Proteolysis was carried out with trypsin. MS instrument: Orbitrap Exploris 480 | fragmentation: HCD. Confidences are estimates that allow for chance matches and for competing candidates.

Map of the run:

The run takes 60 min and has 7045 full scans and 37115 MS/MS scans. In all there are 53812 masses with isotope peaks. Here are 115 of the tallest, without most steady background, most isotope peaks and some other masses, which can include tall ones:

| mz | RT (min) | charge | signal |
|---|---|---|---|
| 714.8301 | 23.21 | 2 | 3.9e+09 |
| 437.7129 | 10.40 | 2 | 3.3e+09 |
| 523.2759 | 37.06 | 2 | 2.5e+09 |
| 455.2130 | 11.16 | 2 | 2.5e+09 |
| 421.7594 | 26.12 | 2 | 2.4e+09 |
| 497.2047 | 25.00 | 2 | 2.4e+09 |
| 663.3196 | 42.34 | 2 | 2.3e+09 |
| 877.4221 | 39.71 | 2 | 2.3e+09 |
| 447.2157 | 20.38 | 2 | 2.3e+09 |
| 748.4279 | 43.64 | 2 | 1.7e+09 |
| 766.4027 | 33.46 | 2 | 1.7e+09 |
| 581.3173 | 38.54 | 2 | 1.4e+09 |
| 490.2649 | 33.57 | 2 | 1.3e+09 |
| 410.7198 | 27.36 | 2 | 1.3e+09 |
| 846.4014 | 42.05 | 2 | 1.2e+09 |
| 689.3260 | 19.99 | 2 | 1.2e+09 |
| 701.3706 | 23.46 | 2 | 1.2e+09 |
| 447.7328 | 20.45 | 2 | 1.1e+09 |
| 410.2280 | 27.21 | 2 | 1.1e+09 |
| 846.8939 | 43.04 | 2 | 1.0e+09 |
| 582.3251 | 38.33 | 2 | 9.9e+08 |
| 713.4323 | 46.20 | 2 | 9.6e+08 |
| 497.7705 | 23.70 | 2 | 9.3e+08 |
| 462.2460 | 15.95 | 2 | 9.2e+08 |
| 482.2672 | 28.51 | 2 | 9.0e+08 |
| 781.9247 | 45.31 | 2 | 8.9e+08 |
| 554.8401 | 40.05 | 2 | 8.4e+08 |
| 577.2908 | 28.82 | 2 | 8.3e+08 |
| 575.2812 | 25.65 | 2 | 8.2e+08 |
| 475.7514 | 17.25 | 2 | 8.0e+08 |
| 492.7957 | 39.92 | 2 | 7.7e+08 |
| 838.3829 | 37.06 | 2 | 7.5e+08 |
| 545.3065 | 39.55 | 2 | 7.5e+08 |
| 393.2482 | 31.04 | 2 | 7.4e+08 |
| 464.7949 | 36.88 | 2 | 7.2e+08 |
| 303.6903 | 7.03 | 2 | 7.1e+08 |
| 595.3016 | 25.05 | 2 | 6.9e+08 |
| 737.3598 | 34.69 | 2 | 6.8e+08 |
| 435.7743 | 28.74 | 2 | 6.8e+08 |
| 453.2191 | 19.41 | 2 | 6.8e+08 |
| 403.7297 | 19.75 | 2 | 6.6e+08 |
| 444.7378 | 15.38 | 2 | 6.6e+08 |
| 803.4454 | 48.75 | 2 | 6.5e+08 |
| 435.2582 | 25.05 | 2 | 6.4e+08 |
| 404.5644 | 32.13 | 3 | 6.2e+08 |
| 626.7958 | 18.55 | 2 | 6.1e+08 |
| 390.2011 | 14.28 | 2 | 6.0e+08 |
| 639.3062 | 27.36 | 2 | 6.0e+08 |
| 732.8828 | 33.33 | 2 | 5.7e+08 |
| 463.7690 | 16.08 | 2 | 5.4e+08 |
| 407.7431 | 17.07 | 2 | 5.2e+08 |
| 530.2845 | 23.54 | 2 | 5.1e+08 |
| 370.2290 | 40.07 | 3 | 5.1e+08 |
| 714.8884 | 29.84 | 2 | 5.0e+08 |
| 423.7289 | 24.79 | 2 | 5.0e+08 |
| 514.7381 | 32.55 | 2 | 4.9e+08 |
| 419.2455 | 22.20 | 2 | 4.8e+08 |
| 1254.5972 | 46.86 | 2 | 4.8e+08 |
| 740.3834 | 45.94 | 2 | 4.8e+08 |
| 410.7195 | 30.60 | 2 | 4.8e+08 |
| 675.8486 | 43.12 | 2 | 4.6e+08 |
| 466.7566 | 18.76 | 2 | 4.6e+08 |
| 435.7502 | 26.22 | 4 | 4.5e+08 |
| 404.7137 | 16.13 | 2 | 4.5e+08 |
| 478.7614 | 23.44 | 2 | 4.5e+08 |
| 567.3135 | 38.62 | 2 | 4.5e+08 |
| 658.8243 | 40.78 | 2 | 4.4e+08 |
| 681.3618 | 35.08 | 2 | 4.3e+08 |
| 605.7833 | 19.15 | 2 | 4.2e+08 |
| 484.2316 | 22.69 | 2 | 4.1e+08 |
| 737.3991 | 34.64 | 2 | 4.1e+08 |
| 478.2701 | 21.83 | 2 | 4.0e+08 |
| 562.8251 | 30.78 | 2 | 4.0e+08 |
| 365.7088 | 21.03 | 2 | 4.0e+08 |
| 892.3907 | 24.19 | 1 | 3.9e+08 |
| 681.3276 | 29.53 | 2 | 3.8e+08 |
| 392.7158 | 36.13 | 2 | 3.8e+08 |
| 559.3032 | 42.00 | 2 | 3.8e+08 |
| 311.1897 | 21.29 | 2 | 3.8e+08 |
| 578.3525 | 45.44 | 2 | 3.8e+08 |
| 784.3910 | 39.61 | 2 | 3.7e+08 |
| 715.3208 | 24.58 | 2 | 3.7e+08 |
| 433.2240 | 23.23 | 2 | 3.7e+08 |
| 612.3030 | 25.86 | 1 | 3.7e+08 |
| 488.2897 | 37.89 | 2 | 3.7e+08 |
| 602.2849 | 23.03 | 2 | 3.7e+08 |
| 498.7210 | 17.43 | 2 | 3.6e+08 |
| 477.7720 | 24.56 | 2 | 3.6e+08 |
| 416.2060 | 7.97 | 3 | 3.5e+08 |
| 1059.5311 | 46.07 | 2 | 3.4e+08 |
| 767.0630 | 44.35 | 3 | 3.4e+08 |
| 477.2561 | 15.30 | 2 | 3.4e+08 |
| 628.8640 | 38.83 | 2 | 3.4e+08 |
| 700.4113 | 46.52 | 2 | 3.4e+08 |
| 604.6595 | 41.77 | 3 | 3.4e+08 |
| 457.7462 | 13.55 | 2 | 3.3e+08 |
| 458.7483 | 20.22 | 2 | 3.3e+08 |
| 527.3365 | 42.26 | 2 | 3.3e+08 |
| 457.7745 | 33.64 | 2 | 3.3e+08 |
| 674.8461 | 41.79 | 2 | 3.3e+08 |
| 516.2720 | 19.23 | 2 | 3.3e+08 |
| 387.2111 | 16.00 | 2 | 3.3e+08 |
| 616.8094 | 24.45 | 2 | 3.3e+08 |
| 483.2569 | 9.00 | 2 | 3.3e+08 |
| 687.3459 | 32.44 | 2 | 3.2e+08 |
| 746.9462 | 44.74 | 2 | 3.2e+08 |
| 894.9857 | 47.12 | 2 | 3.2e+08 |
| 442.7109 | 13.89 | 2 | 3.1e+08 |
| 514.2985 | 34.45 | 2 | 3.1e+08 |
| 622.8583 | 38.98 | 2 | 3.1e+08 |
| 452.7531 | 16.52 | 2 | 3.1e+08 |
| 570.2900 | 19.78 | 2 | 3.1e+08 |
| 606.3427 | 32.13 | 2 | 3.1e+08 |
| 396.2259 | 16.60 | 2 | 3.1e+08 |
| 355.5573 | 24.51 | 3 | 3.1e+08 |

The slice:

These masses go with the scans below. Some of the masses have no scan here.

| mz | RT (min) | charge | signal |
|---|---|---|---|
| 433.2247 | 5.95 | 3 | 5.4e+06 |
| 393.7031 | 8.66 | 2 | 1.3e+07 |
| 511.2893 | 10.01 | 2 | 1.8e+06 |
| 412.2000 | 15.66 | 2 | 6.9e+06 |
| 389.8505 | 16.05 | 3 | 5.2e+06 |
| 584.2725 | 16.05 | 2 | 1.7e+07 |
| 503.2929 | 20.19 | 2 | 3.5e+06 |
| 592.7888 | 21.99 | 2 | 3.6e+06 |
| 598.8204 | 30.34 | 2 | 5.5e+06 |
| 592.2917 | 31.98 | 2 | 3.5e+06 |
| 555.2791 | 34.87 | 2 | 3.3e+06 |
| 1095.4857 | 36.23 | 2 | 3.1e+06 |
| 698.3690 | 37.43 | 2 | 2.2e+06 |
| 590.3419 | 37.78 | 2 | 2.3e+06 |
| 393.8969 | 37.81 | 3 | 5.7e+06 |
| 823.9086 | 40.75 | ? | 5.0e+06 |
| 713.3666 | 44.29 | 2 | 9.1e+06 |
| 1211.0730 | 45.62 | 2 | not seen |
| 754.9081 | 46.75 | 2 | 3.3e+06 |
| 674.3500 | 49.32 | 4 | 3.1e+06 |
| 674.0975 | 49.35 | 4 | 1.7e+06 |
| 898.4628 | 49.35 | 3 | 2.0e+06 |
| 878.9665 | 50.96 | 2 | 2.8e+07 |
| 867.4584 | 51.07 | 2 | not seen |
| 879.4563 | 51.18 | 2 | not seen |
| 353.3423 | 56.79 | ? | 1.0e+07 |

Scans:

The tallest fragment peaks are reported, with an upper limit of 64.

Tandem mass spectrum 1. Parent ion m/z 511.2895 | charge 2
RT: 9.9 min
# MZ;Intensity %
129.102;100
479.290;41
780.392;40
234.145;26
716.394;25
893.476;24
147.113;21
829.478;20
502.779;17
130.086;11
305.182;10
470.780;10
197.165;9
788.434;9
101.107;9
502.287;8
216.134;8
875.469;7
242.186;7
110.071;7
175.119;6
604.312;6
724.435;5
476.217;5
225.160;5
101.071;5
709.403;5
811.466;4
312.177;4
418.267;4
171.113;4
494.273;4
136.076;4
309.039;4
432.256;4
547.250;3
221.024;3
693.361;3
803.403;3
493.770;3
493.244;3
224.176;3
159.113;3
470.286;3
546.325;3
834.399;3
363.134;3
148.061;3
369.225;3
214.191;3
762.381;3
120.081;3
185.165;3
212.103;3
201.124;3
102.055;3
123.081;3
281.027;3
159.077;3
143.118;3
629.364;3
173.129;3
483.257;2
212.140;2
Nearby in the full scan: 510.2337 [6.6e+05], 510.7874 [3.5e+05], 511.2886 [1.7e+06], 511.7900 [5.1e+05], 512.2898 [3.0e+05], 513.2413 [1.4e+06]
Best candidate: KLSM(+15.99)QLASK (99%)
Peak identities:
- 101.071: immonium Q
- 101.107: a1
- 129.102: y1-H2O
- 130.086: y1-NH3
- 147.113: y1
- 159.077: int AS
- 201.124: y4-NH3(2+)
- 214.191: a2
- 216.134: y2-H2O
- 224.176: b2-H2O
- 225.160: b2-NH3
- 234.145: y2
- 242.186: b2
- 305.182: y3
- 363.134: int SM(+15.99)Q
- 418.267: y4
- 476.217: int LSM(+15.99)Q
- 479.290: prec-CH4SO(2+)
- 502.287: prec-H2O(2+)
- 502.779: prec-NH3(2+)
- 546.325: y5
- 604.312: b5
- 629.364: y6-CH4SO
- 693.361: y6
- 716.394: y7-CH4SO
- 724.435: b7-CH4SO
- 762.381: y7-H2O
- 780.392: y7
- 788.434: b7
- 811.466: b8-CH4SO
- 829.478: y8-CH4SO
- 875.469: b8
- 893.476: y8

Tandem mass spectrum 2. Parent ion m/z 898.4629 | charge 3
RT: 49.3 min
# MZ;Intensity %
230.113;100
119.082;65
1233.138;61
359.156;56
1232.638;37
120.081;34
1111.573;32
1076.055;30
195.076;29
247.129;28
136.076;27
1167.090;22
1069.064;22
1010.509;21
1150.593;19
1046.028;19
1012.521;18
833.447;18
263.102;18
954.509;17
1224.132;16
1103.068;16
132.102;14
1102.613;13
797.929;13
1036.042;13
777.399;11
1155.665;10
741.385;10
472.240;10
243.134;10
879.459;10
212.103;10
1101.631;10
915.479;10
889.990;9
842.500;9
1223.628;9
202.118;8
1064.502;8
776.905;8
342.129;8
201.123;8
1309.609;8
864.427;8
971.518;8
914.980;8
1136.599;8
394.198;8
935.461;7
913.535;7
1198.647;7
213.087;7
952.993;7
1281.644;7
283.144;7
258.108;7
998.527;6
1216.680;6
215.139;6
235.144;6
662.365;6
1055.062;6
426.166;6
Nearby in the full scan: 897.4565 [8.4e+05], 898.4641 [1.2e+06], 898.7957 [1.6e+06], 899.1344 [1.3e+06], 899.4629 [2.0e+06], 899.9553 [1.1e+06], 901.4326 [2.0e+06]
Best candidate: TQEIAPIQLRPHPHEFELYFDL (90%)
Peak identities:
- 120.081: immonium F
- 132.102: y1
- 136.076: immonium Y
- 202.118: a2
- 212.103: b2-H2O
- 213.087: b2-NH3
- 230.113: b2
- 247.129: y2
- 258.108: int QE
- 263.102: int FD
- 342.129: b3-NH3
- 359.156: b3
- 394.198: y3
- 426.166: int YFD
- 472.240: b4
- 1012.521: b17(2+)
- 1069.064: b18(2+)
- 1076.055: y17(2+)
- 1103.068: y18-NH3(2+)
- 1111.573: y18(2+)
- 1150.593: b19(2+)
- 1223.628: y20-H2O(2+)
- 1224.132: b20(2+)
- 1232.638: y20(2+)
- 1233.138: y20(2+)+i
- 1281.644: b21(2+)
- 1309.609: y10
Likely also present: IENQEGLNNFDEILEASDGIM(+15.99)VAR (3+), giving b2 243.134, y6 662.365, y8 864.427, y9 935.461, y10 1064.502

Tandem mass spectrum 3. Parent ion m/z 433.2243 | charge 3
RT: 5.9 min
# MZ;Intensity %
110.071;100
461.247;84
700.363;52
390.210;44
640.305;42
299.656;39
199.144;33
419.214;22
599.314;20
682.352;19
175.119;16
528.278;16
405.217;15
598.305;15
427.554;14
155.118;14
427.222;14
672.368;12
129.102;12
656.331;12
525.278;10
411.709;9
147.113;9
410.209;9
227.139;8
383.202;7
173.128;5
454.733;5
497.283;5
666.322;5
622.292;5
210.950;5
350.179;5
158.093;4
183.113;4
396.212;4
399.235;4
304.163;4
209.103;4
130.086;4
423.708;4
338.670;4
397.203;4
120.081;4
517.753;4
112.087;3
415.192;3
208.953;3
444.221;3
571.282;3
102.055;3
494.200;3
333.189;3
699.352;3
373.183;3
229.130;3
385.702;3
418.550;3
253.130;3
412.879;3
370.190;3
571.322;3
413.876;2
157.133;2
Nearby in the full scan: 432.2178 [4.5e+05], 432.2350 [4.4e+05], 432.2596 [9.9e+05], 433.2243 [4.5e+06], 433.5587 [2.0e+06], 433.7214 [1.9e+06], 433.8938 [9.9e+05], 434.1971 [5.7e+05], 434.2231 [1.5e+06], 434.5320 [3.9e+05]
Best candidate: RIEEATHAGSAR (99%)
Peak identities:
- 102.055: immonium E
- 110.071: immonium H
- 112.087: immonium R-NH3
- 158.093: y1-NH3
- 175.119: y1
- 209.103: int HA
- 229.130: y2-NH3
- 299.656: y6(2+)
- 333.189: y3
- 350.179: y7(2+)
- 373.183: y4-NH3
- 385.702: y8(2+)
- 390.210: y4
- 399.235: b3
- 410.209: b7-H2O(2+)
- 419.214: b7(2+)
- 427.222: prec-H2O(3+)
- 427.554: prec-NH3(3+)
- 444.221: y5-NH3
- 454.733: b8(2+)
- 461.247: y5
- 517.753: b10-H2O(2+)
- 528.278: b4
- 571.282: y11(2+)
- 571.322: a5
- 598.305: y6
- 599.314: b5
- 672.368: a6
- 682.352: b6-H2O
- 699.352: y7
- 700.363: b6

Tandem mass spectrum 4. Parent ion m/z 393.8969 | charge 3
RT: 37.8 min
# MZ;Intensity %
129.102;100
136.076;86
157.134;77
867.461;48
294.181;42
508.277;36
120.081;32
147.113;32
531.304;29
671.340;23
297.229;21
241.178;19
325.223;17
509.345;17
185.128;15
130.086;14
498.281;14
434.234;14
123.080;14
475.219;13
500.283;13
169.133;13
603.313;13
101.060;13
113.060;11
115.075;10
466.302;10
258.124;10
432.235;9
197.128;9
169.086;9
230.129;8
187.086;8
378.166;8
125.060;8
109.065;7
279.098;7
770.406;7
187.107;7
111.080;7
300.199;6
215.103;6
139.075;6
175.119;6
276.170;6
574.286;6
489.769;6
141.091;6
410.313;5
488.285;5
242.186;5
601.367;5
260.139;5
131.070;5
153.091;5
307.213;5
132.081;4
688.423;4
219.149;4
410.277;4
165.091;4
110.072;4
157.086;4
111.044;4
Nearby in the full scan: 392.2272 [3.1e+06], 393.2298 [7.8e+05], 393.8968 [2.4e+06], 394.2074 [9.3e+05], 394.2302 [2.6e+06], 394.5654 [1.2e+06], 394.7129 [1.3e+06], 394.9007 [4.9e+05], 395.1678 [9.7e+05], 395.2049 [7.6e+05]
Best candidate: AIKPVYDVFK (99%)
Peak identities:
- 120.081: immonium F
- 129.102: y1-H2O
- 130.086: y1-NH3
- 136.076: immonium Y
- 147.113: y1
- 157.134: a2
- 185.128: b2
- 187.107: int DV-CO
- 197.128: y3(2+)
- 215.103: int DV
- 242.186: int IK
- 276.170: y2-H2O
- 279.098: int YD
- 294.181: y2
- 325.223: int KPV
- 378.166: int VYD
- 410.277: b4
- 434.234: y7(2+)
- 475.219: int PVYD
- 488.285: int KPVY
- 489.769: y8-NH3(2+)
- 498.281: y8(2+)
- 508.277: y4
- 509.345: b5
- 574.286: int PVYDV
- 671.340: y5
- 770.406: y6
- 867.461: y7

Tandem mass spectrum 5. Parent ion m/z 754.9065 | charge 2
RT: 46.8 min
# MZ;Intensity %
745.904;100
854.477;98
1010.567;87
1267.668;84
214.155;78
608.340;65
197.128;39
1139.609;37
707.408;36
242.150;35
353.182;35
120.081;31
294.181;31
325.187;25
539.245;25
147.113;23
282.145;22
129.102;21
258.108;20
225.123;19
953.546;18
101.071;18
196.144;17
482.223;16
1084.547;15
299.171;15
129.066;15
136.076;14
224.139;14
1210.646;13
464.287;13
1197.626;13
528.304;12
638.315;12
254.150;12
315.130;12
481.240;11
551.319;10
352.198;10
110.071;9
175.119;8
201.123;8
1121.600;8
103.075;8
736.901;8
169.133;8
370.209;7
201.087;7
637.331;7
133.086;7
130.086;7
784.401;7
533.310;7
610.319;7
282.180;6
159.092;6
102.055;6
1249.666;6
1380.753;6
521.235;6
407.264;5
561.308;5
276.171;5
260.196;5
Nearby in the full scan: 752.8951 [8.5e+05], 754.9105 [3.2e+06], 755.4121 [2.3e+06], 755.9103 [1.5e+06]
Best candidate: QLGAEGVFVGSGIFK (99%)
Peak identities:
- 101.071: a1
- 102.055: immonium E
- 120.081: immonium F
- 129.066: int GA
- 129.102: y1-H2O
- 130.086: y1-NH3
- 147.113: y1
- 201.087: int AE
- 214.155: a2
- 224.139: b2-H2O
- 225.123: b2-NH3
- 242.150: b2
- 258.108: int GAE
- 276.171: y2-H2O
- 282.145: b3-NH3
- 294.181: y2
- 299.171: b3
- 315.130: int GAEG
- 352.198: b4-H2O
- 353.182: b4-NH3
- 370.209: b4
- 407.264: y3
- 464.287: y4
- 481.240: b5-H2O
- 482.223: b5-NH3
- 533.310: y5-H2O
- 539.245: b6-NH3
- 551.319: y5
- 561.308: y11-H2O(2+)
- 608.340: y6
- 637.331: b7-H2O
- 638.315: b7-NH3
- 707.408: y7
- 745.904: prec-H2O(2+)
- 784.401: b8-H2O
- 854.477: y8
- 953.546: y9
- 1010.567: y10
- 1084.547: b12-H2O
- 1121.600: y11-H2O
- 1139.609: y11
- 1197.626: b13-H2O
- 1210.646: y12
- 1249.666: y13-H2O
- 1267.668: y13
- 1380.753: y14

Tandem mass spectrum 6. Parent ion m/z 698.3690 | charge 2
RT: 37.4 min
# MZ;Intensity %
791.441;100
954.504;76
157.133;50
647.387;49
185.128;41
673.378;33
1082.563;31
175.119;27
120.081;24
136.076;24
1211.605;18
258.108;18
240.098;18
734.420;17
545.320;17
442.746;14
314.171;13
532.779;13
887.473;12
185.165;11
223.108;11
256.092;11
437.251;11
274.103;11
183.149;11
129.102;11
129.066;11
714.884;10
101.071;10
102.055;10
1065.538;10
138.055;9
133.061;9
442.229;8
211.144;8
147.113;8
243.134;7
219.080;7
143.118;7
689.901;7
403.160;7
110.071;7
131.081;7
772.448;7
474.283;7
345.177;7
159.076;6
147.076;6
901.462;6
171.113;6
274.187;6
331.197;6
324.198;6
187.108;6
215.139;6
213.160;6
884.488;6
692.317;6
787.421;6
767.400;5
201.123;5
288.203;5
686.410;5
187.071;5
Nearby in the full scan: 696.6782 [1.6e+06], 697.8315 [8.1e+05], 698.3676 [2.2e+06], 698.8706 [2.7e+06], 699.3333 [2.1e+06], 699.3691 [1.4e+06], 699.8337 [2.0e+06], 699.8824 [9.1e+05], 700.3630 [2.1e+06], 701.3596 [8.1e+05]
Best candidate: ALEQYGSPIYVR (99%)
Peak identities:
- 101.071: immonium Q
- 102.055: immonium E
- 136.076: immonium Y
- 157.133: a2
- 175.119: y1
- 183.149: int PI-CO
- 185.128: b2
- 211.144: int PI
- 215.139: int LE-CO
- 240.098: int EQ-H2O
- 243.134: int LE
- 258.108: int EQ
- 274.187: y2
- 314.171: b3
- 437.251: y3
- 442.229: b4
- 532.779: y9-H2O(2+)
- 647.387: y5
- 734.420: y6
- 791.441: y7
- 954.504: y8
- 1065.538: y9-NH3
- 1082.563: y9
- 1211.605: y10

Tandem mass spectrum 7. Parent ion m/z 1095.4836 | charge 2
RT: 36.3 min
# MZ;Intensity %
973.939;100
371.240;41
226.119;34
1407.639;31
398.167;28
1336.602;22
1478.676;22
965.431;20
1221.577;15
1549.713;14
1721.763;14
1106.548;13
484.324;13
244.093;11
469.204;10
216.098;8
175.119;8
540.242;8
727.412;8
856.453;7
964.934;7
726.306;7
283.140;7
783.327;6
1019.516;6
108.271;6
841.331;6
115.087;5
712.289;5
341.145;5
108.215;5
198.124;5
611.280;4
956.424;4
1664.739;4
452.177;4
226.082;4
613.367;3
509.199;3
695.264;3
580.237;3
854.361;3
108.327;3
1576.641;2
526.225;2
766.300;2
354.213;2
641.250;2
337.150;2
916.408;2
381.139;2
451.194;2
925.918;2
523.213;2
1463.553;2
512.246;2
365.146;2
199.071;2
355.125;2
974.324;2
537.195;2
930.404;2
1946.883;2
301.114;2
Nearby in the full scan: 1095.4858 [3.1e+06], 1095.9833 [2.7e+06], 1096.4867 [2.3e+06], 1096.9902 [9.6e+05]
Best candidate: NEPQGDAAADDSYENELPVR (99%)
Peak identities:
- 175.119: y1
- 198.124: int PQ-CO
- 216.098: a2
- 226.082: b2-H2O
- 226.119: int PQ
- 244.093: b2
- 283.140: int PQG
- 301.114: int QGD
- 341.145: b3
- 354.213: y3-NH3
- 371.240: y3
- 398.167: int PQGD
- 451.194: b4-H2O
- 452.177: b4-NH3
- 469.204: b4
- 484.324: y4
- 509.199: b5-NH3
- 526.225: b5
- 540.242: int PQGDAA
- 613.367: y5
- 641.250: b6
- 695.264: b7-NH3
- 712.289: b7
- 727.412: y6
- 766.300: b8-NH3
- 783.327: b8
- 854.361: b9
- 856.453: y7
- 916.408: y17-H2O(2+)
- 964.934: y18-H2O(2+)
- 965.431: y18-NH3(2+)
- 973.939: y18(2+)
- 1019.516: y8
- 1106.548: y9
- 1221.577: y10
- 1336.602: y11
- 1407.639: y12
- 1463.553: b14
- 1478.676: y13
- 1549.713: y14
- 1664.739: y15
- 1721.763: y16
- 1946.883: y18

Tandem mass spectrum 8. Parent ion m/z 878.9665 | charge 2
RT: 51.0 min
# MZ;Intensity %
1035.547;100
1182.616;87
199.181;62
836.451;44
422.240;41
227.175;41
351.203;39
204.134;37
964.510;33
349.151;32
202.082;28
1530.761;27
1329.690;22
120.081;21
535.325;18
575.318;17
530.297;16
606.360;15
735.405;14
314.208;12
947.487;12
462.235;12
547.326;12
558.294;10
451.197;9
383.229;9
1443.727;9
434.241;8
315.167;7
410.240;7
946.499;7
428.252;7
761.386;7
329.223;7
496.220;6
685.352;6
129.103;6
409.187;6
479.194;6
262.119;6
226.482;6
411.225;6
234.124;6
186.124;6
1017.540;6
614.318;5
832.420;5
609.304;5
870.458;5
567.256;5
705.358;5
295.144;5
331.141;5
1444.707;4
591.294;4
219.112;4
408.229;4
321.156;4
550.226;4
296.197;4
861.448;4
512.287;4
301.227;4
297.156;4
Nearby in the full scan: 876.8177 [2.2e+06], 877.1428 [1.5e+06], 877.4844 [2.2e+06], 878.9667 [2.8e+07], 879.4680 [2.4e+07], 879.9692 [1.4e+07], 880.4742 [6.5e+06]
Best candidate: LLSNFFAQTEALAFGK (99%)
Peak identities:
- 120.081: immonium F
- 129.103: y1-H2O
- 186.124: y2-H2O
- 199.181: a2
- 202.082: int SN
- 204.134: y2
- 219.112: int FA
- 227.175: b2
- 234.124: int NF-CO
- 262.119: int NF
- 295.144: int FF
- 296.197: b3-H2O
- 297.156: int LSN-H2O
- 314.208: b3
- 315.167: int LSN
- 331.141: int SNF-H2O
- 349.151: int SNF
- 351.203: y3
- 409.187: int NFF
- 410.240: b4-H2O
- 411.225: b4-NH3
- 422.240: y4
- 428.252: b4
- 462.235: int LSNF
- 496.220: int SNFF
- 535.325: y5
- 547.326: a5
- 558.294: b5-NH3
- 575.318: b5
- 606.360: y6
- 705.358: b6-NH3
- 735.405: y7
- 836.451: y8
- 870.458: prec-NH3(2+)
- 946.499: y9-H2O
- 947.487: y9-NH3
- 964.510: y9
- 1017.540: y10-H2O
- 1035.547: y10
- 1182.616: y11
- 1329.690: y12
- 1443.727: y13
- 1530.761: y14

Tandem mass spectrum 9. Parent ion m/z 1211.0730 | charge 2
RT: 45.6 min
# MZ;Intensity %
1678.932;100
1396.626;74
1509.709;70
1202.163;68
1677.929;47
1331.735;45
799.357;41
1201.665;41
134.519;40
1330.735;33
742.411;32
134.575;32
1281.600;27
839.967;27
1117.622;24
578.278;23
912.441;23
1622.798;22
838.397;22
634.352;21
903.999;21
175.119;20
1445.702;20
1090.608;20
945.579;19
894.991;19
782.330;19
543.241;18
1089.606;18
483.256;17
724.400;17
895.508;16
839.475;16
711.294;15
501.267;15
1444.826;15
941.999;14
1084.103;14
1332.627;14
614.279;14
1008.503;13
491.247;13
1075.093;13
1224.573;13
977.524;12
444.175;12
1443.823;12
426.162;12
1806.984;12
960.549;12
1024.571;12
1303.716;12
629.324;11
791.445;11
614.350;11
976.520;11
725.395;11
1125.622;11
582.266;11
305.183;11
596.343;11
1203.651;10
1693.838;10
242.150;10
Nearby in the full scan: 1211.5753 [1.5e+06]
Best candidate: AEAGDVANAILDGTDAVM(+15.99)LSGESAK (99%)
Peak identities:
- 305.183: y3
- 426.162: b5-H2O
- 444.175: b5
- 491.247: y5
- 543.241: b6
- 578.278: y6
- 614.279: b7
- 711.294: b8-NH3
- 782.330: b9-NH3
- 799.357: b9
- 838.397: y8
- 912.441: b10
- 1008.503: y10
- 1224.573: y12
- 1281.600: y13
- 1332.627: y14-CH4SO
- 1396.626: y14
- 1509.709: y15
- 1622.798: y16
- 1693.838: y17

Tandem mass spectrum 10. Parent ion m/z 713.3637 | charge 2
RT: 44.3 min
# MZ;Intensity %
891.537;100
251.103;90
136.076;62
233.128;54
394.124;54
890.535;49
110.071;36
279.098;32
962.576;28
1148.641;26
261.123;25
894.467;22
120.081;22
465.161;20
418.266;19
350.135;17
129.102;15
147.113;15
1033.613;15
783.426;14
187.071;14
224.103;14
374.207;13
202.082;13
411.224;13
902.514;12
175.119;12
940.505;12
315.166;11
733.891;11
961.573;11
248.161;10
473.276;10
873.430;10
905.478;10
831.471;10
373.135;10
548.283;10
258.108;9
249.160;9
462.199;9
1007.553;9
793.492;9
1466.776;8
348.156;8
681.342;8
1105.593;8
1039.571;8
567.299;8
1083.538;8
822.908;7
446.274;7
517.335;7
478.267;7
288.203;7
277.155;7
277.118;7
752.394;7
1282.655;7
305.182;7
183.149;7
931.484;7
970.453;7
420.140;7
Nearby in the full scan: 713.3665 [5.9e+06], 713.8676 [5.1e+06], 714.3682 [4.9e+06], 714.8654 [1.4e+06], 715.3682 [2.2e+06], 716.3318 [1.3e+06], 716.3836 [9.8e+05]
Best candidate: DYDAAPYLVLGTK (99%)
Peak identities:
- 129.102: y1-H2O
- 136.076: immonium Y
- 147.113: y1
- 248.161: y2
- 251.103: a2
- 258.108: int DAA
- 279.098: b2
- 305.182: y3
- 350.135: int YDA
- 374.207: int PYL
- 394.124: b3
- 418.266: y4
- 465.161: b4
- 473.276: int PYLV
- 517.335: y5
- 890.535: y8
- 961.573: y9

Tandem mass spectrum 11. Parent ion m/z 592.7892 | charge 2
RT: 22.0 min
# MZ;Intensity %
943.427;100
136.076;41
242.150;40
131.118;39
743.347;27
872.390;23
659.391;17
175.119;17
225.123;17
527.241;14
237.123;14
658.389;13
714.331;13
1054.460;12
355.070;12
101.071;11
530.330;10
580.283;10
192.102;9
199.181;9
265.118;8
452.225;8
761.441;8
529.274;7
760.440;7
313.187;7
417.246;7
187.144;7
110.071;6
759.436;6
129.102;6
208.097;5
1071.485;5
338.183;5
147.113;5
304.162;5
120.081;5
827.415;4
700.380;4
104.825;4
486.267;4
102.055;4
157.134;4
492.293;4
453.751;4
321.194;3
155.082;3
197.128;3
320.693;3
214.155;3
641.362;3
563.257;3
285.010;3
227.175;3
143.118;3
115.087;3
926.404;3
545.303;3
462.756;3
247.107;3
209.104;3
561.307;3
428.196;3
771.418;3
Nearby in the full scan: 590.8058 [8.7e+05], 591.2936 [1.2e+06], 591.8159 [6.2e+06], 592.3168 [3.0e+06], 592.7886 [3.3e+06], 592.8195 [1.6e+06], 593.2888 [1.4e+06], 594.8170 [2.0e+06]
Best candidate: LQAEYQNYR (99%)
Peak identities:
- 101.071: immonium Q
- 102.055: immonium E
- 136.076: immonium Y
- 175.119: y1
- 214.155: a2
- 225.123: b2-NH3
- 242.150: b2
- 313.187: b3
- 338.183: y2
- 452.225: y3
- 527.241: y8-H2O(2+)
- 563.257: y4-NH3
- 580.283: y4
- 743.347: y5
- 872.390: y6
- 926.404: y7-NH3
- 943.427: y7
- 1054.460: y8-NH3
- 1071.485: y8

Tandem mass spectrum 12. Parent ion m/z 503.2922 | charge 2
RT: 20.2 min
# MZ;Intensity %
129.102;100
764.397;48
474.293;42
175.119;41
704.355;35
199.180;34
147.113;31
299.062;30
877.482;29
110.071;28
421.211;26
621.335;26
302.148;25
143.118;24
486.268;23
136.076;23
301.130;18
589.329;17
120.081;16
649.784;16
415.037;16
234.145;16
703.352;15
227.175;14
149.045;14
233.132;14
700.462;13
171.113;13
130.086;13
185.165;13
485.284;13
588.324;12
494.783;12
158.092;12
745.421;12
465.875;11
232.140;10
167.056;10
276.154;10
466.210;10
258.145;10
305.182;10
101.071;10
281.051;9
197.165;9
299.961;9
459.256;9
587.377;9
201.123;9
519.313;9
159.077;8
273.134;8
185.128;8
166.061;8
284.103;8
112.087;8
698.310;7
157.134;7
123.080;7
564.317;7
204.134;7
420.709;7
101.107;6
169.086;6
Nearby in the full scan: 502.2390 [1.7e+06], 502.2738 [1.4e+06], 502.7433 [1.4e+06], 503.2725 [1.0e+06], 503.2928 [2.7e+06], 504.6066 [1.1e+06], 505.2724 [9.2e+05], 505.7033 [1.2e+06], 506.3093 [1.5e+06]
Relative to scan 1, this peptide measures about 15.99 Da lighter. Shared peaks include that scan's y1, y2 and y3. Shifted by that mass: scan 1's y7 to 764.397, y8 to 877.482.
Best candidate: KLSMQLASK (99%)
Peak identities:
- 101.071: immonium Q
- 101.107: a1
- 129.102: y1-H2O
- 130.086: y1-NH3
- 147.113: y1
- 201.123: y4-NH3(2+)
- 234.145: y2
- 305.182: y3
- 494.783: prec-NH3(2+)
- 764.397: y7
- 877.482: y8

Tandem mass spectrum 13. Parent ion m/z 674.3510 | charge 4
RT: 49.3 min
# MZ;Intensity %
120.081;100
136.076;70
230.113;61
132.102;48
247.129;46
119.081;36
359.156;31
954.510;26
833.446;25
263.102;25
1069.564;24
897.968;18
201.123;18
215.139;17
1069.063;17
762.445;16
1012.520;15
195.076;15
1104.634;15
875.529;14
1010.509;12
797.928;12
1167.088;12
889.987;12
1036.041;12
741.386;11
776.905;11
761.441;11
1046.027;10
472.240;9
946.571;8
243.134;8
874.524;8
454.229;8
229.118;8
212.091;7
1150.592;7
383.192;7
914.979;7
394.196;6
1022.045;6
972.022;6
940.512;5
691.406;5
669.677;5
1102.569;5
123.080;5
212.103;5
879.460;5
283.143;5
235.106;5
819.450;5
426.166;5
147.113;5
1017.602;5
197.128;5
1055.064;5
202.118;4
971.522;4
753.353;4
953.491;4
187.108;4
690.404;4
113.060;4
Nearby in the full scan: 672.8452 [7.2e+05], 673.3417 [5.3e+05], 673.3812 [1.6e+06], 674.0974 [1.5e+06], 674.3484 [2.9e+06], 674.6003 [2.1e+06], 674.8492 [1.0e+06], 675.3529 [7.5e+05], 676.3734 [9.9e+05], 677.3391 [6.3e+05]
Best candidate: TQEIAPIQLRPHPHEFELYFDL selected as M+1 (90%)
Peak identities:
- 120.081: immonium F
- 132.102: y1
- 136.076: immonium Y
- 202.118: a2
- 212.103: b2-H2O
- 215.139: int EI-CO
- 229.118: y2-H2O
- 230.113: b2
- 235.106: int FD-CO
- 243.134: int EI
- 247.129: y2
- 263.102: int FD
- 359.156: b3
- 394.196: y3
- 426.166: int YFD
- 454.229: b4-H2O
- 472.240: b4
- 741.386: y18(3+)
- 753.353: int PHEFEL
- 1012.520: b17(2+)
- 1069.063: b18(2+)
- 1069.564: b18(2+)+i
- 1102.569: y18-H2O(2+)
- 1150.592: b19(2+)

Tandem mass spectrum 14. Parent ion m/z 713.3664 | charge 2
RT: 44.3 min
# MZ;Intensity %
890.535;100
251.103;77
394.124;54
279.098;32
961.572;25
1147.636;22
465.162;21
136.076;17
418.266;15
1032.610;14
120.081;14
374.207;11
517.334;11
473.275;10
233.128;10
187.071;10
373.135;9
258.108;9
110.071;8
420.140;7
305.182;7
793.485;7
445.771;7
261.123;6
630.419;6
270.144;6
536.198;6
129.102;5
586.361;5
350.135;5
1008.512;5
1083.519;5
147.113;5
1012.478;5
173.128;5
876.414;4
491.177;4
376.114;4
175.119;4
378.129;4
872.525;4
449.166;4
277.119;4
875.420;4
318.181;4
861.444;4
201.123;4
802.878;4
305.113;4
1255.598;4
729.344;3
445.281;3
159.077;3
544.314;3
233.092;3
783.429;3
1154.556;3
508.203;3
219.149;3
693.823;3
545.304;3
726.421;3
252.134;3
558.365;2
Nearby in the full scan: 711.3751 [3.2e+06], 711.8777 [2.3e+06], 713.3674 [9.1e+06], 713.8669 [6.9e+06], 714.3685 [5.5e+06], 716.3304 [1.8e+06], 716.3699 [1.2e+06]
The same precursor as scan 10 and at about the same time. The peaks in common include that scan's b3, b4, y1, y3, y4, y5, y8 and y9.
Best candidate: DYDAAPYLVLGTK (99%)
Peak identities:
- 129.102: y1-H2O
- 136.076: immonium Y
- 147.113: y1
- 159.077: int GT
- 187.071: int DA
- 233.128: int PY-CO
- 251.103: a2
- 258.108: int DAA
- 261.123: int PY
- 279.098: b2
- 305.182: y3
- 350.135: int YDA
- 374.207: int PYL
- 376.114: b3-H2O
- 394.124: b3
- 418.266: y4
- 445.771: y8(2+)
- 465.162: b4
- 473.275: int PYLV
- 508.203: a5
- 517.334: y5
- 536.198: b5
- 586.361: int PYLVL
- 630.419: y6
- 793.485: y7
- 872.525: y8-H2O
- 890.535: y8
- 961.572: y9
- 1032.610: y10
- 1147.636: y11

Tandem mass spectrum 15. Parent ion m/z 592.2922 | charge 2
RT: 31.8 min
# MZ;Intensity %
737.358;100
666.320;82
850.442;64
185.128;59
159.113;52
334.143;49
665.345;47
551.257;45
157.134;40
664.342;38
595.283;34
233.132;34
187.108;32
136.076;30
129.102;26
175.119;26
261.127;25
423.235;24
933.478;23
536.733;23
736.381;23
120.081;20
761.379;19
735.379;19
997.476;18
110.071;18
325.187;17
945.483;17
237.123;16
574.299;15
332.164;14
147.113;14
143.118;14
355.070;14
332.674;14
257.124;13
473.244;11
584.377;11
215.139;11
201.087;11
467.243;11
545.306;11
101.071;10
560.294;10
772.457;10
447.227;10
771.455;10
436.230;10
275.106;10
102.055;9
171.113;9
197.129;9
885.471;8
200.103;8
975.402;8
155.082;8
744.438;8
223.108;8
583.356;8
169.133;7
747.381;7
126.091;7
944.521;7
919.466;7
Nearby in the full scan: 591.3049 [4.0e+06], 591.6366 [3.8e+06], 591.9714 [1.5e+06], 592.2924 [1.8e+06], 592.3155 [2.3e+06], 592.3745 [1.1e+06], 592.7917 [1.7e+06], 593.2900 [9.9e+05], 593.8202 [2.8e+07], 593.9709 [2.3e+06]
Best candidate: SVM(+15.99)LAAGDTFR (99%)
Peak identities:
- 120.081: immonium F
- 159.113: a2
- 175.119: y1
- 187.108: b2
- 200.103: int AAG
- 332.164: int M(+15.99)LA
- 334.143: b3
- 423.235: y3
- 447.227: b4
- 560.294: prec-CH4SO(2+)
- 595.283: y5
- 666.320: y6
- 737.358: y7
- 850.442: y8
- 933.478: y9-CH4SO
- 997.476: y9

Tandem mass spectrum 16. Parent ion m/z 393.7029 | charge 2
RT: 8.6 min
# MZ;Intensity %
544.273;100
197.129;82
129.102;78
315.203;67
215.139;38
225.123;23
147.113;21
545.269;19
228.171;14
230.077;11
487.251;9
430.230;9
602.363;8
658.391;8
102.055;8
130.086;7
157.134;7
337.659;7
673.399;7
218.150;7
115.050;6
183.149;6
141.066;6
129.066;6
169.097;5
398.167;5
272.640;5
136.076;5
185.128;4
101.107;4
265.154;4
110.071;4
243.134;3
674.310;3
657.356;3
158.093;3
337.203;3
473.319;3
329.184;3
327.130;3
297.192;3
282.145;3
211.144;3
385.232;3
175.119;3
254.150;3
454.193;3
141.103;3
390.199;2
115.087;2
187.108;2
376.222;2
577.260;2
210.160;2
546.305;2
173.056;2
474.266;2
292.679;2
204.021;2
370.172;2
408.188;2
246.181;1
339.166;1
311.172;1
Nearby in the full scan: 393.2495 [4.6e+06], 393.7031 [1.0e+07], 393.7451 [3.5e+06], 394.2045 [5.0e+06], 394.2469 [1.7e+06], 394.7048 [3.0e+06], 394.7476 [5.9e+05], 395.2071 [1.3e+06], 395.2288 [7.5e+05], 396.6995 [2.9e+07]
Best candidate: ELGGDPAK (99%)
Peak identities:
- 101.107: immonium K
- 102.055: a1
- 115.050: int GG
- 129.102: y1-H2O
- 130.086: y1-NH3
- 141.103: int PA-CO
- 147.113: y1
- 169.097: int PA
- 173.056: int GD
- 215.139: a2
- 218.150: y2
- 225.123: b2-H2O
- 230.077: int GGD
- 243.134: b2
- 272.640: y6(2+)
- 282.145: b3-H2O
- 297.192: y3-H2O
- 315.203: y3
- 327.130: int GGDP
- 329.184: y7(2+)
- 339.166: b4-H2O
- 430.230: y4
- 454.193: b5-H2O
- 487.251: y5
- 544.273: y6
- 657.356: y7

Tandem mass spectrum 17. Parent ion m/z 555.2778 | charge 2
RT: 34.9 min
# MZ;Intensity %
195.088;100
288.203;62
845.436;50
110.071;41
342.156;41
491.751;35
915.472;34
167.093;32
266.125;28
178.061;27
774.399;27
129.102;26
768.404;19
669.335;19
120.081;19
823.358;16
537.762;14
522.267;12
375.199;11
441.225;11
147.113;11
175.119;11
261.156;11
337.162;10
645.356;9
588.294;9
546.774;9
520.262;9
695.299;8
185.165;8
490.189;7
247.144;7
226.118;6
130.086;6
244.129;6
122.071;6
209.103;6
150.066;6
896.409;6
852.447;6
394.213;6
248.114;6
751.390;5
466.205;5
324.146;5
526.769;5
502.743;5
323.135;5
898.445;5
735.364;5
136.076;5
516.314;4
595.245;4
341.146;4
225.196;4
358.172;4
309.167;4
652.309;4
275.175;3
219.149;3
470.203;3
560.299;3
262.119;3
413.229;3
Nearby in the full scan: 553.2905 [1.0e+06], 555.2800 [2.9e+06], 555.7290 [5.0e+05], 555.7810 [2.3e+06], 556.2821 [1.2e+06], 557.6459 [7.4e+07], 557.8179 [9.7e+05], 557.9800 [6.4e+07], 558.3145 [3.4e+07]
Best candidate: GHFVFFNNK (99%)
Peak identities:
- 110.071: immonium H
- 120.081: immonium F
- 129.102: y1-H2O
- 130.086: y1-NH3
- 147.113: y1
- 167.093: a2
- 195.088: b2
- 219.149: int FV-CO
- 244.129: y2-NH3
- 247.144: int FV
- 261.156: y2
- 262.119: int FN
- 324.146: b3-H2O
- 342.156: b3
- 358.172: y3-NH3
- 375.199: y3
- 394.213: int FVF
- 413.229: a4
- 441.225: b4
- 522.267: y4
- 526.769: y8(2+)
- 560.299: a5
- 588.294: b5
- 652.309: y5-NH3
- 669.335: y5
- 735.364: b6
- 768.404: y6
- 898.445: y7-NH3
- 915.472: y7

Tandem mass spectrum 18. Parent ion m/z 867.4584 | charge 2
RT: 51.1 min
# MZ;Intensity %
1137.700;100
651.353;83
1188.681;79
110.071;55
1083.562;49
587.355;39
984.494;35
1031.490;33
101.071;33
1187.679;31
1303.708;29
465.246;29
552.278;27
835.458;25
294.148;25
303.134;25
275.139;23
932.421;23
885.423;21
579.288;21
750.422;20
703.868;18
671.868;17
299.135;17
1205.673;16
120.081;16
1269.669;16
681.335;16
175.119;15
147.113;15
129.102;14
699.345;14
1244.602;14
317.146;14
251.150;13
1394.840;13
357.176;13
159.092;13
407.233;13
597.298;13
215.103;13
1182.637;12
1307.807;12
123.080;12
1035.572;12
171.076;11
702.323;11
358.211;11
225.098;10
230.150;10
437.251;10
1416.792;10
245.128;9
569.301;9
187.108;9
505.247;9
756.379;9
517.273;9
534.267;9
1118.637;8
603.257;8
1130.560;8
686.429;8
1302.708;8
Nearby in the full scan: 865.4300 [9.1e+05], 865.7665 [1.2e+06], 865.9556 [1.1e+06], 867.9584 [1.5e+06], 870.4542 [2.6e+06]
Best candidate: DVIHSFWVVPFLM(+15.99)K (99%)
Peak identities:
- 110.071: immonium H
- 120.081: immonium F
- 129.102: y1-H2O
- 147.113: y1
- 159.092: immonium W
- 187.108: a2
- 215.103: b2
- 230.150: y2-CH4SO
- 294.148: y2
- 358.211: int PFL
- 407.233: y3
- 437.251: a4
- 465.246: b4
- 505.247: int PFLM(+15.99)
- 534.267: b5-H2O
- 552.278: b5
- 587.355: y5-CH4SO
- 651.353: y5
- 671.868: y11-CH4SO(2+)
- 681.335: b6-H2O
- 699.345: b6
- 703.868: y11(2+)
- 750.422: y6
- 835.458: prec-CH4SO(2+)
- 885.423: b7
- 984.494: b8
- 1035.572: y8
- 1083.562: b9
- 1118.637: y9-CH4SO
- 1182.637: y9
- 1205.673: y10-CH4SO
- 1269.669: y10

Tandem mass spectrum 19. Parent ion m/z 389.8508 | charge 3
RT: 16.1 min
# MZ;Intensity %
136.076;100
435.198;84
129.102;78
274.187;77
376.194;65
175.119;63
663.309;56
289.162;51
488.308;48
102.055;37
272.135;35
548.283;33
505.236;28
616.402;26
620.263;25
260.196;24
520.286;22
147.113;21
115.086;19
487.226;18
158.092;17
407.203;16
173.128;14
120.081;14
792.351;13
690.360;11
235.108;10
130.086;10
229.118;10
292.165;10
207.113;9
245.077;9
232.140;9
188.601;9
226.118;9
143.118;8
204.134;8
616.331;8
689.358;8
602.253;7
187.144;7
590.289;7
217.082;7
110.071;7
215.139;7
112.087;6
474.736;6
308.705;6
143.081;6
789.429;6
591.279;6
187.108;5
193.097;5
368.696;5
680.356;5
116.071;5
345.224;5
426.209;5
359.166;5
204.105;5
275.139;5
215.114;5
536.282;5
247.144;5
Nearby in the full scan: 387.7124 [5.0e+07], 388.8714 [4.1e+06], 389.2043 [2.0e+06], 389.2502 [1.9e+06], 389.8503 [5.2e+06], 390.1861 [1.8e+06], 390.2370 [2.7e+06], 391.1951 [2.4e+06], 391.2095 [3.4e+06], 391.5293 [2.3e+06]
Best candidate: RDYLDESGGR (99%)
Peak identities:
- 102.055: immonium E
- 112.087: immonium R-NH3
- 136.076: immonium Y
- 158.092: y1-NH3
- 175.119: y1
- 188.601: y4(2+)
- 215.114: y2-NH3
- 217.082: int ES
- 229.118: int LD
- 232.140: y2
- 245.077: int DE
- 272.135: b2
- 289.162: y3
- 359.166: y4-NH3
- 376.194: y4
- 407.203: a3
- 435.198: b3
- 487.226: y5-H2O
- 505.236: y5
- 520.286: a4
- 548.283: b4
- 602.253: y6-H2O
- 620.263: y6
- 663.309: b5
- 792.351: b6

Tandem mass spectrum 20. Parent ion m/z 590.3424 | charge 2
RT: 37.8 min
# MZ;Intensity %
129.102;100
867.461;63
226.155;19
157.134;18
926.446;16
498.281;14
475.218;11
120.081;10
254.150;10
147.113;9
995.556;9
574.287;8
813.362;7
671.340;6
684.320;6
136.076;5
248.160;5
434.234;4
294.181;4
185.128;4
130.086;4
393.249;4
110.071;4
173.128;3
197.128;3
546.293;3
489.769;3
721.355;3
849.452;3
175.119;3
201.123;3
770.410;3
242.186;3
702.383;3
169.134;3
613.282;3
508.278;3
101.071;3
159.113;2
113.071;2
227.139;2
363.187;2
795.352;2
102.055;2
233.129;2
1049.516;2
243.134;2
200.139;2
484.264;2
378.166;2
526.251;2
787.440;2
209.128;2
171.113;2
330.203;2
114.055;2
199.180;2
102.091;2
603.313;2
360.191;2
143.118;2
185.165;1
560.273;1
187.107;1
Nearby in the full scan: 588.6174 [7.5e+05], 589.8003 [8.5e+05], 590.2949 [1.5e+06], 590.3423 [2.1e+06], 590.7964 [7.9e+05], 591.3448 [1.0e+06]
Same neutral mass as scan 4, at another charge and at about the same time. Shared peaks include scan 4's y1, y2, y4, y5, y6, y7, y7(2+) and y8(2+).
Best candidate: AIKPVYDVFK (99%)
Peak identities:
- 120.081: immonium F
- 129.102: y1-H2O
- 130.086: y1-NH3
- 136.076: immonium Y
- 147.113: y1
- 157.134: a2
- 185.128: b2
- 294.181: y2
- 360.191: int PVY
- 378.166: int VYD
- 393.249: y3
- 434.234: y7(2+)
- 475.218: int PVYD
- 489.769: y8-NH3(2+)
- 498.281: y8(2+)
- 508.278: y4
- 574.287: int PVYDV
- 671.340: y5
- 721.355: int PVYDVF
- 770.410: y6
- 787.440: b7
- 849.452: y7-H2O
- 867.461: y7
- 995.556: y8

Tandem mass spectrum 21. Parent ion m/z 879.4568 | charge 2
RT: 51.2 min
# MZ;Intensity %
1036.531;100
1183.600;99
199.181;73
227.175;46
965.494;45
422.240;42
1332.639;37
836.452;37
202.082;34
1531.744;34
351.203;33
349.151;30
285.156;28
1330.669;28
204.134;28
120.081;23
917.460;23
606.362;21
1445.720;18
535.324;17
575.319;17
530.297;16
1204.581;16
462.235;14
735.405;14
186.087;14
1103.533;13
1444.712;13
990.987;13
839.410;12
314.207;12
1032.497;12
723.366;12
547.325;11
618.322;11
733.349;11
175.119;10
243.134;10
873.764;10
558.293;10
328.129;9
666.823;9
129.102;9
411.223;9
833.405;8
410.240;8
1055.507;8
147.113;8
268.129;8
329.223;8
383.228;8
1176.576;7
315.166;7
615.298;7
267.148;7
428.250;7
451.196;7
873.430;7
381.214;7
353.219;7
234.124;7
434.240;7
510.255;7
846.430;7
Compared with scan 8, the neutral mass is about 0.98 Da heavier. The peaks in common include that scan's b5, y2, y3, y4, y5, y6, y7 and y8. Moved by the same mass: scan 8's y9 to 965.494, y10 to 1036.531, y11 to 1183.600, y12 to 1330.669, y13 to 1444.712.
Best candidate: LLSNFFAQ(+0.98)TEALAFGK (99%)
Peak identities:
- 120.081: immonium F
- 129.102: y1-H2O
- 147.113: y1
- 199.181: a2
- 202.082: int SN
- 204.134: y2
- 227.175: b2
- 314.207: b3
- 315.166: int LSN
- 349.151: int SNF
- 351.203: y3
- 410.240: b4-H2O
- 411.223: b4-NH3
- 422.240: y4
- 428.250: b4
- 462.235: int LSNF
- 510.255: y10-NH3(2+)
- 535.324: y5
- 547.325: a5
- 558.293: b5-NH3
- 575.319: b5
- 606.362: y6
- 735.405: y7
- 836.452: y8
- 965.494: y9
- 1036.531: y10
- 1183.600: y11
- 1330.669: y12
- 1444.712: y13
- 1445.720: y13+i
- 1531.744: y14

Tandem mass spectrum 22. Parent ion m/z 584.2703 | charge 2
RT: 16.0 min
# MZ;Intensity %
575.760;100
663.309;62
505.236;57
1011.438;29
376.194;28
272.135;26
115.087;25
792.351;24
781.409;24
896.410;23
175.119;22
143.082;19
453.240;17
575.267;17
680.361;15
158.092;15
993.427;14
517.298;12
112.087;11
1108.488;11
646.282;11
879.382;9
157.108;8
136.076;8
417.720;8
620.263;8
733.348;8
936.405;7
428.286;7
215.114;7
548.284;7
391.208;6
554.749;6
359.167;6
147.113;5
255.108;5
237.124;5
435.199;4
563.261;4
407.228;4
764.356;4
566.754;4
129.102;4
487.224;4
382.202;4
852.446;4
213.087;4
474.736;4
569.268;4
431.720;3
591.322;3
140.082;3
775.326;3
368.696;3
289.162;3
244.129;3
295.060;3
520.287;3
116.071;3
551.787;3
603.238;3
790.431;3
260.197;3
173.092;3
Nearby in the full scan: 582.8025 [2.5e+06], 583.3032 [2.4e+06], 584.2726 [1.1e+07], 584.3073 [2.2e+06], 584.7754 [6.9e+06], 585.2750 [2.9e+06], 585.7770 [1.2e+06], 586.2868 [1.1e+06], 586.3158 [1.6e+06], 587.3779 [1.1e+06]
Same neutral mass as scan 19, at another charge and at about the same time. Shared peaks include that scan's b4, b5, b6, y1, y3, y4, y5 and y6.
Best candidate: RDYLDESGGR (99%)
Peak identities:
- 112.087: immonium R-NH3
- 136.076: immonium Y
- 157.108: y1-H2O
- 158.092: y1-NH3
- 175.119: y1
- 215.114: y2-NH3
- 255.108: b2-NH3
- 272.135: b2
- 289.162: y3
- 359.167: y4-NH3
- 376.194: y4
- 435.199: b3
- 487.224: y5-H2O
- 505.236: y5
- 520.287: a4
- 548.284: b4
- 575.267: prec-H2O(2+)
- 575.760: prec-NH3(2+)
- 603.238: y6-NH3
- 620.263: y6
- 646.282: b5-NH3
- 663.309: b5
- 733.348: y7
- 764.356: a6
- 775.326: b6-NH3
- 792.351: b6
- 879.382: b7
- 896.410: y8
- 936.405: b8
- 993.427: b9
- 1011.438: y9

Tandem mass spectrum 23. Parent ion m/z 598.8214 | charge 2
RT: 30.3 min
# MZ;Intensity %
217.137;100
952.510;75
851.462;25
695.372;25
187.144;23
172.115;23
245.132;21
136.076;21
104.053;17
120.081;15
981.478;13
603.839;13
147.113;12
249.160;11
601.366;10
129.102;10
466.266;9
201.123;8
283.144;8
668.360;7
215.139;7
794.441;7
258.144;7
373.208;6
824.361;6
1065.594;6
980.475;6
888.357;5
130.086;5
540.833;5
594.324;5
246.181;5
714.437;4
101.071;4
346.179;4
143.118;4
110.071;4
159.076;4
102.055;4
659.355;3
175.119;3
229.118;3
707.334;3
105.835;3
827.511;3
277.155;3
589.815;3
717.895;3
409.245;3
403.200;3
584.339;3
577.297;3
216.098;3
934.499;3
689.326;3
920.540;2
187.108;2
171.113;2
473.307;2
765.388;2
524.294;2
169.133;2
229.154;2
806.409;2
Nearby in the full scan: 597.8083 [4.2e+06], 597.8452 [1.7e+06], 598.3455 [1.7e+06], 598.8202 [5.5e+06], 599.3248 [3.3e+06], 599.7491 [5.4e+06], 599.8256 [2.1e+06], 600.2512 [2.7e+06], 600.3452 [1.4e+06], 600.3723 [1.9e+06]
Best candidate: MITGVTQGYVK (99%)
Peak identities:
- 101.071: immonium Q
- 104.053: immonium M
- 129.102: y1-H2O
- 130.086: y1-NH3
- 136.076: immonium Y
- 147.113: y1
- 159.076: int TG
- 187.144: int IT-CO
- 201.123: int VT
- 215.139: int IT
- 217.137: a2
- 229.154: y2-NH3
- 245.132: b2
- 246.181: y2
- 258.144: int TGV
- 346.179: b3
- 403.200: b4
- 409.245: y3
- 466.266: y4
- 524.294: y10-H2O(2+)
- 577.297: y5-NH3
- 589.815: prec-H2O(2+)
- 594.324: y5
- 695.372: y6
- 794.441: y7
- 851.462: y8
- 934.499: y9-H2O
- 952.510: y9
- 1065.594: y10

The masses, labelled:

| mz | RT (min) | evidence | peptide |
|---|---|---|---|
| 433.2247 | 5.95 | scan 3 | RIEEATHAGSAR |
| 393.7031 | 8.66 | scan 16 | ELGGDPAK |
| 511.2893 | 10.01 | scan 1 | KLSM(+15.99)QLASK |
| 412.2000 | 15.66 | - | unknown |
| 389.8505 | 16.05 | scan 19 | RDYLDESGGR |
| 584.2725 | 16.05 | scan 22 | RDYLDESGGR |
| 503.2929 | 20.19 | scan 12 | KLSMQLASK |
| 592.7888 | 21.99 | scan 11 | LQAEYQNYR |
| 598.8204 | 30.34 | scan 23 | MITGVTQGYVK |
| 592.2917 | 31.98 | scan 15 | SVM(+15.99)LAAGDTFR |
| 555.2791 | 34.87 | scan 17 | GHFVFFNNK |
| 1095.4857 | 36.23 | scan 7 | NEPQGDAAADDSYENELPVR |
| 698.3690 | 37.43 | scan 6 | ALEQYGSPIYVR |
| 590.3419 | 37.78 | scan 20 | AIKPVYDVFK |
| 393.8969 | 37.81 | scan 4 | AIKPVYDVFK |
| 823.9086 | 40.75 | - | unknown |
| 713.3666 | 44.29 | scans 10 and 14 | DYDAAPYLVLGTK |
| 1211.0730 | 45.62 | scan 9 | AEAGDVANAILDGTDAVM(+15.99)LSGESAK |
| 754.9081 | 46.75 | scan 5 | QLGAEGVFVGSGIFK |
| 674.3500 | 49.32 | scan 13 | TQEIAPIQLRPHPHEFELYFDL selected as M+1 |
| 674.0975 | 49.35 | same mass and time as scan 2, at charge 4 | TQEIAPIQLRPHPHEFELYFDL |
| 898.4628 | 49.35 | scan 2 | TQEIAPIQLRPHPHEFELYFDL |
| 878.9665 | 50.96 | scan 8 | LLSNFFAQTEALAFGK |
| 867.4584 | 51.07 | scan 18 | DVIHSFWVVPFLM(+15.99)K |
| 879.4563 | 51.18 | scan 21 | LLSNFFAQ(+0.98)TEALAFGK |
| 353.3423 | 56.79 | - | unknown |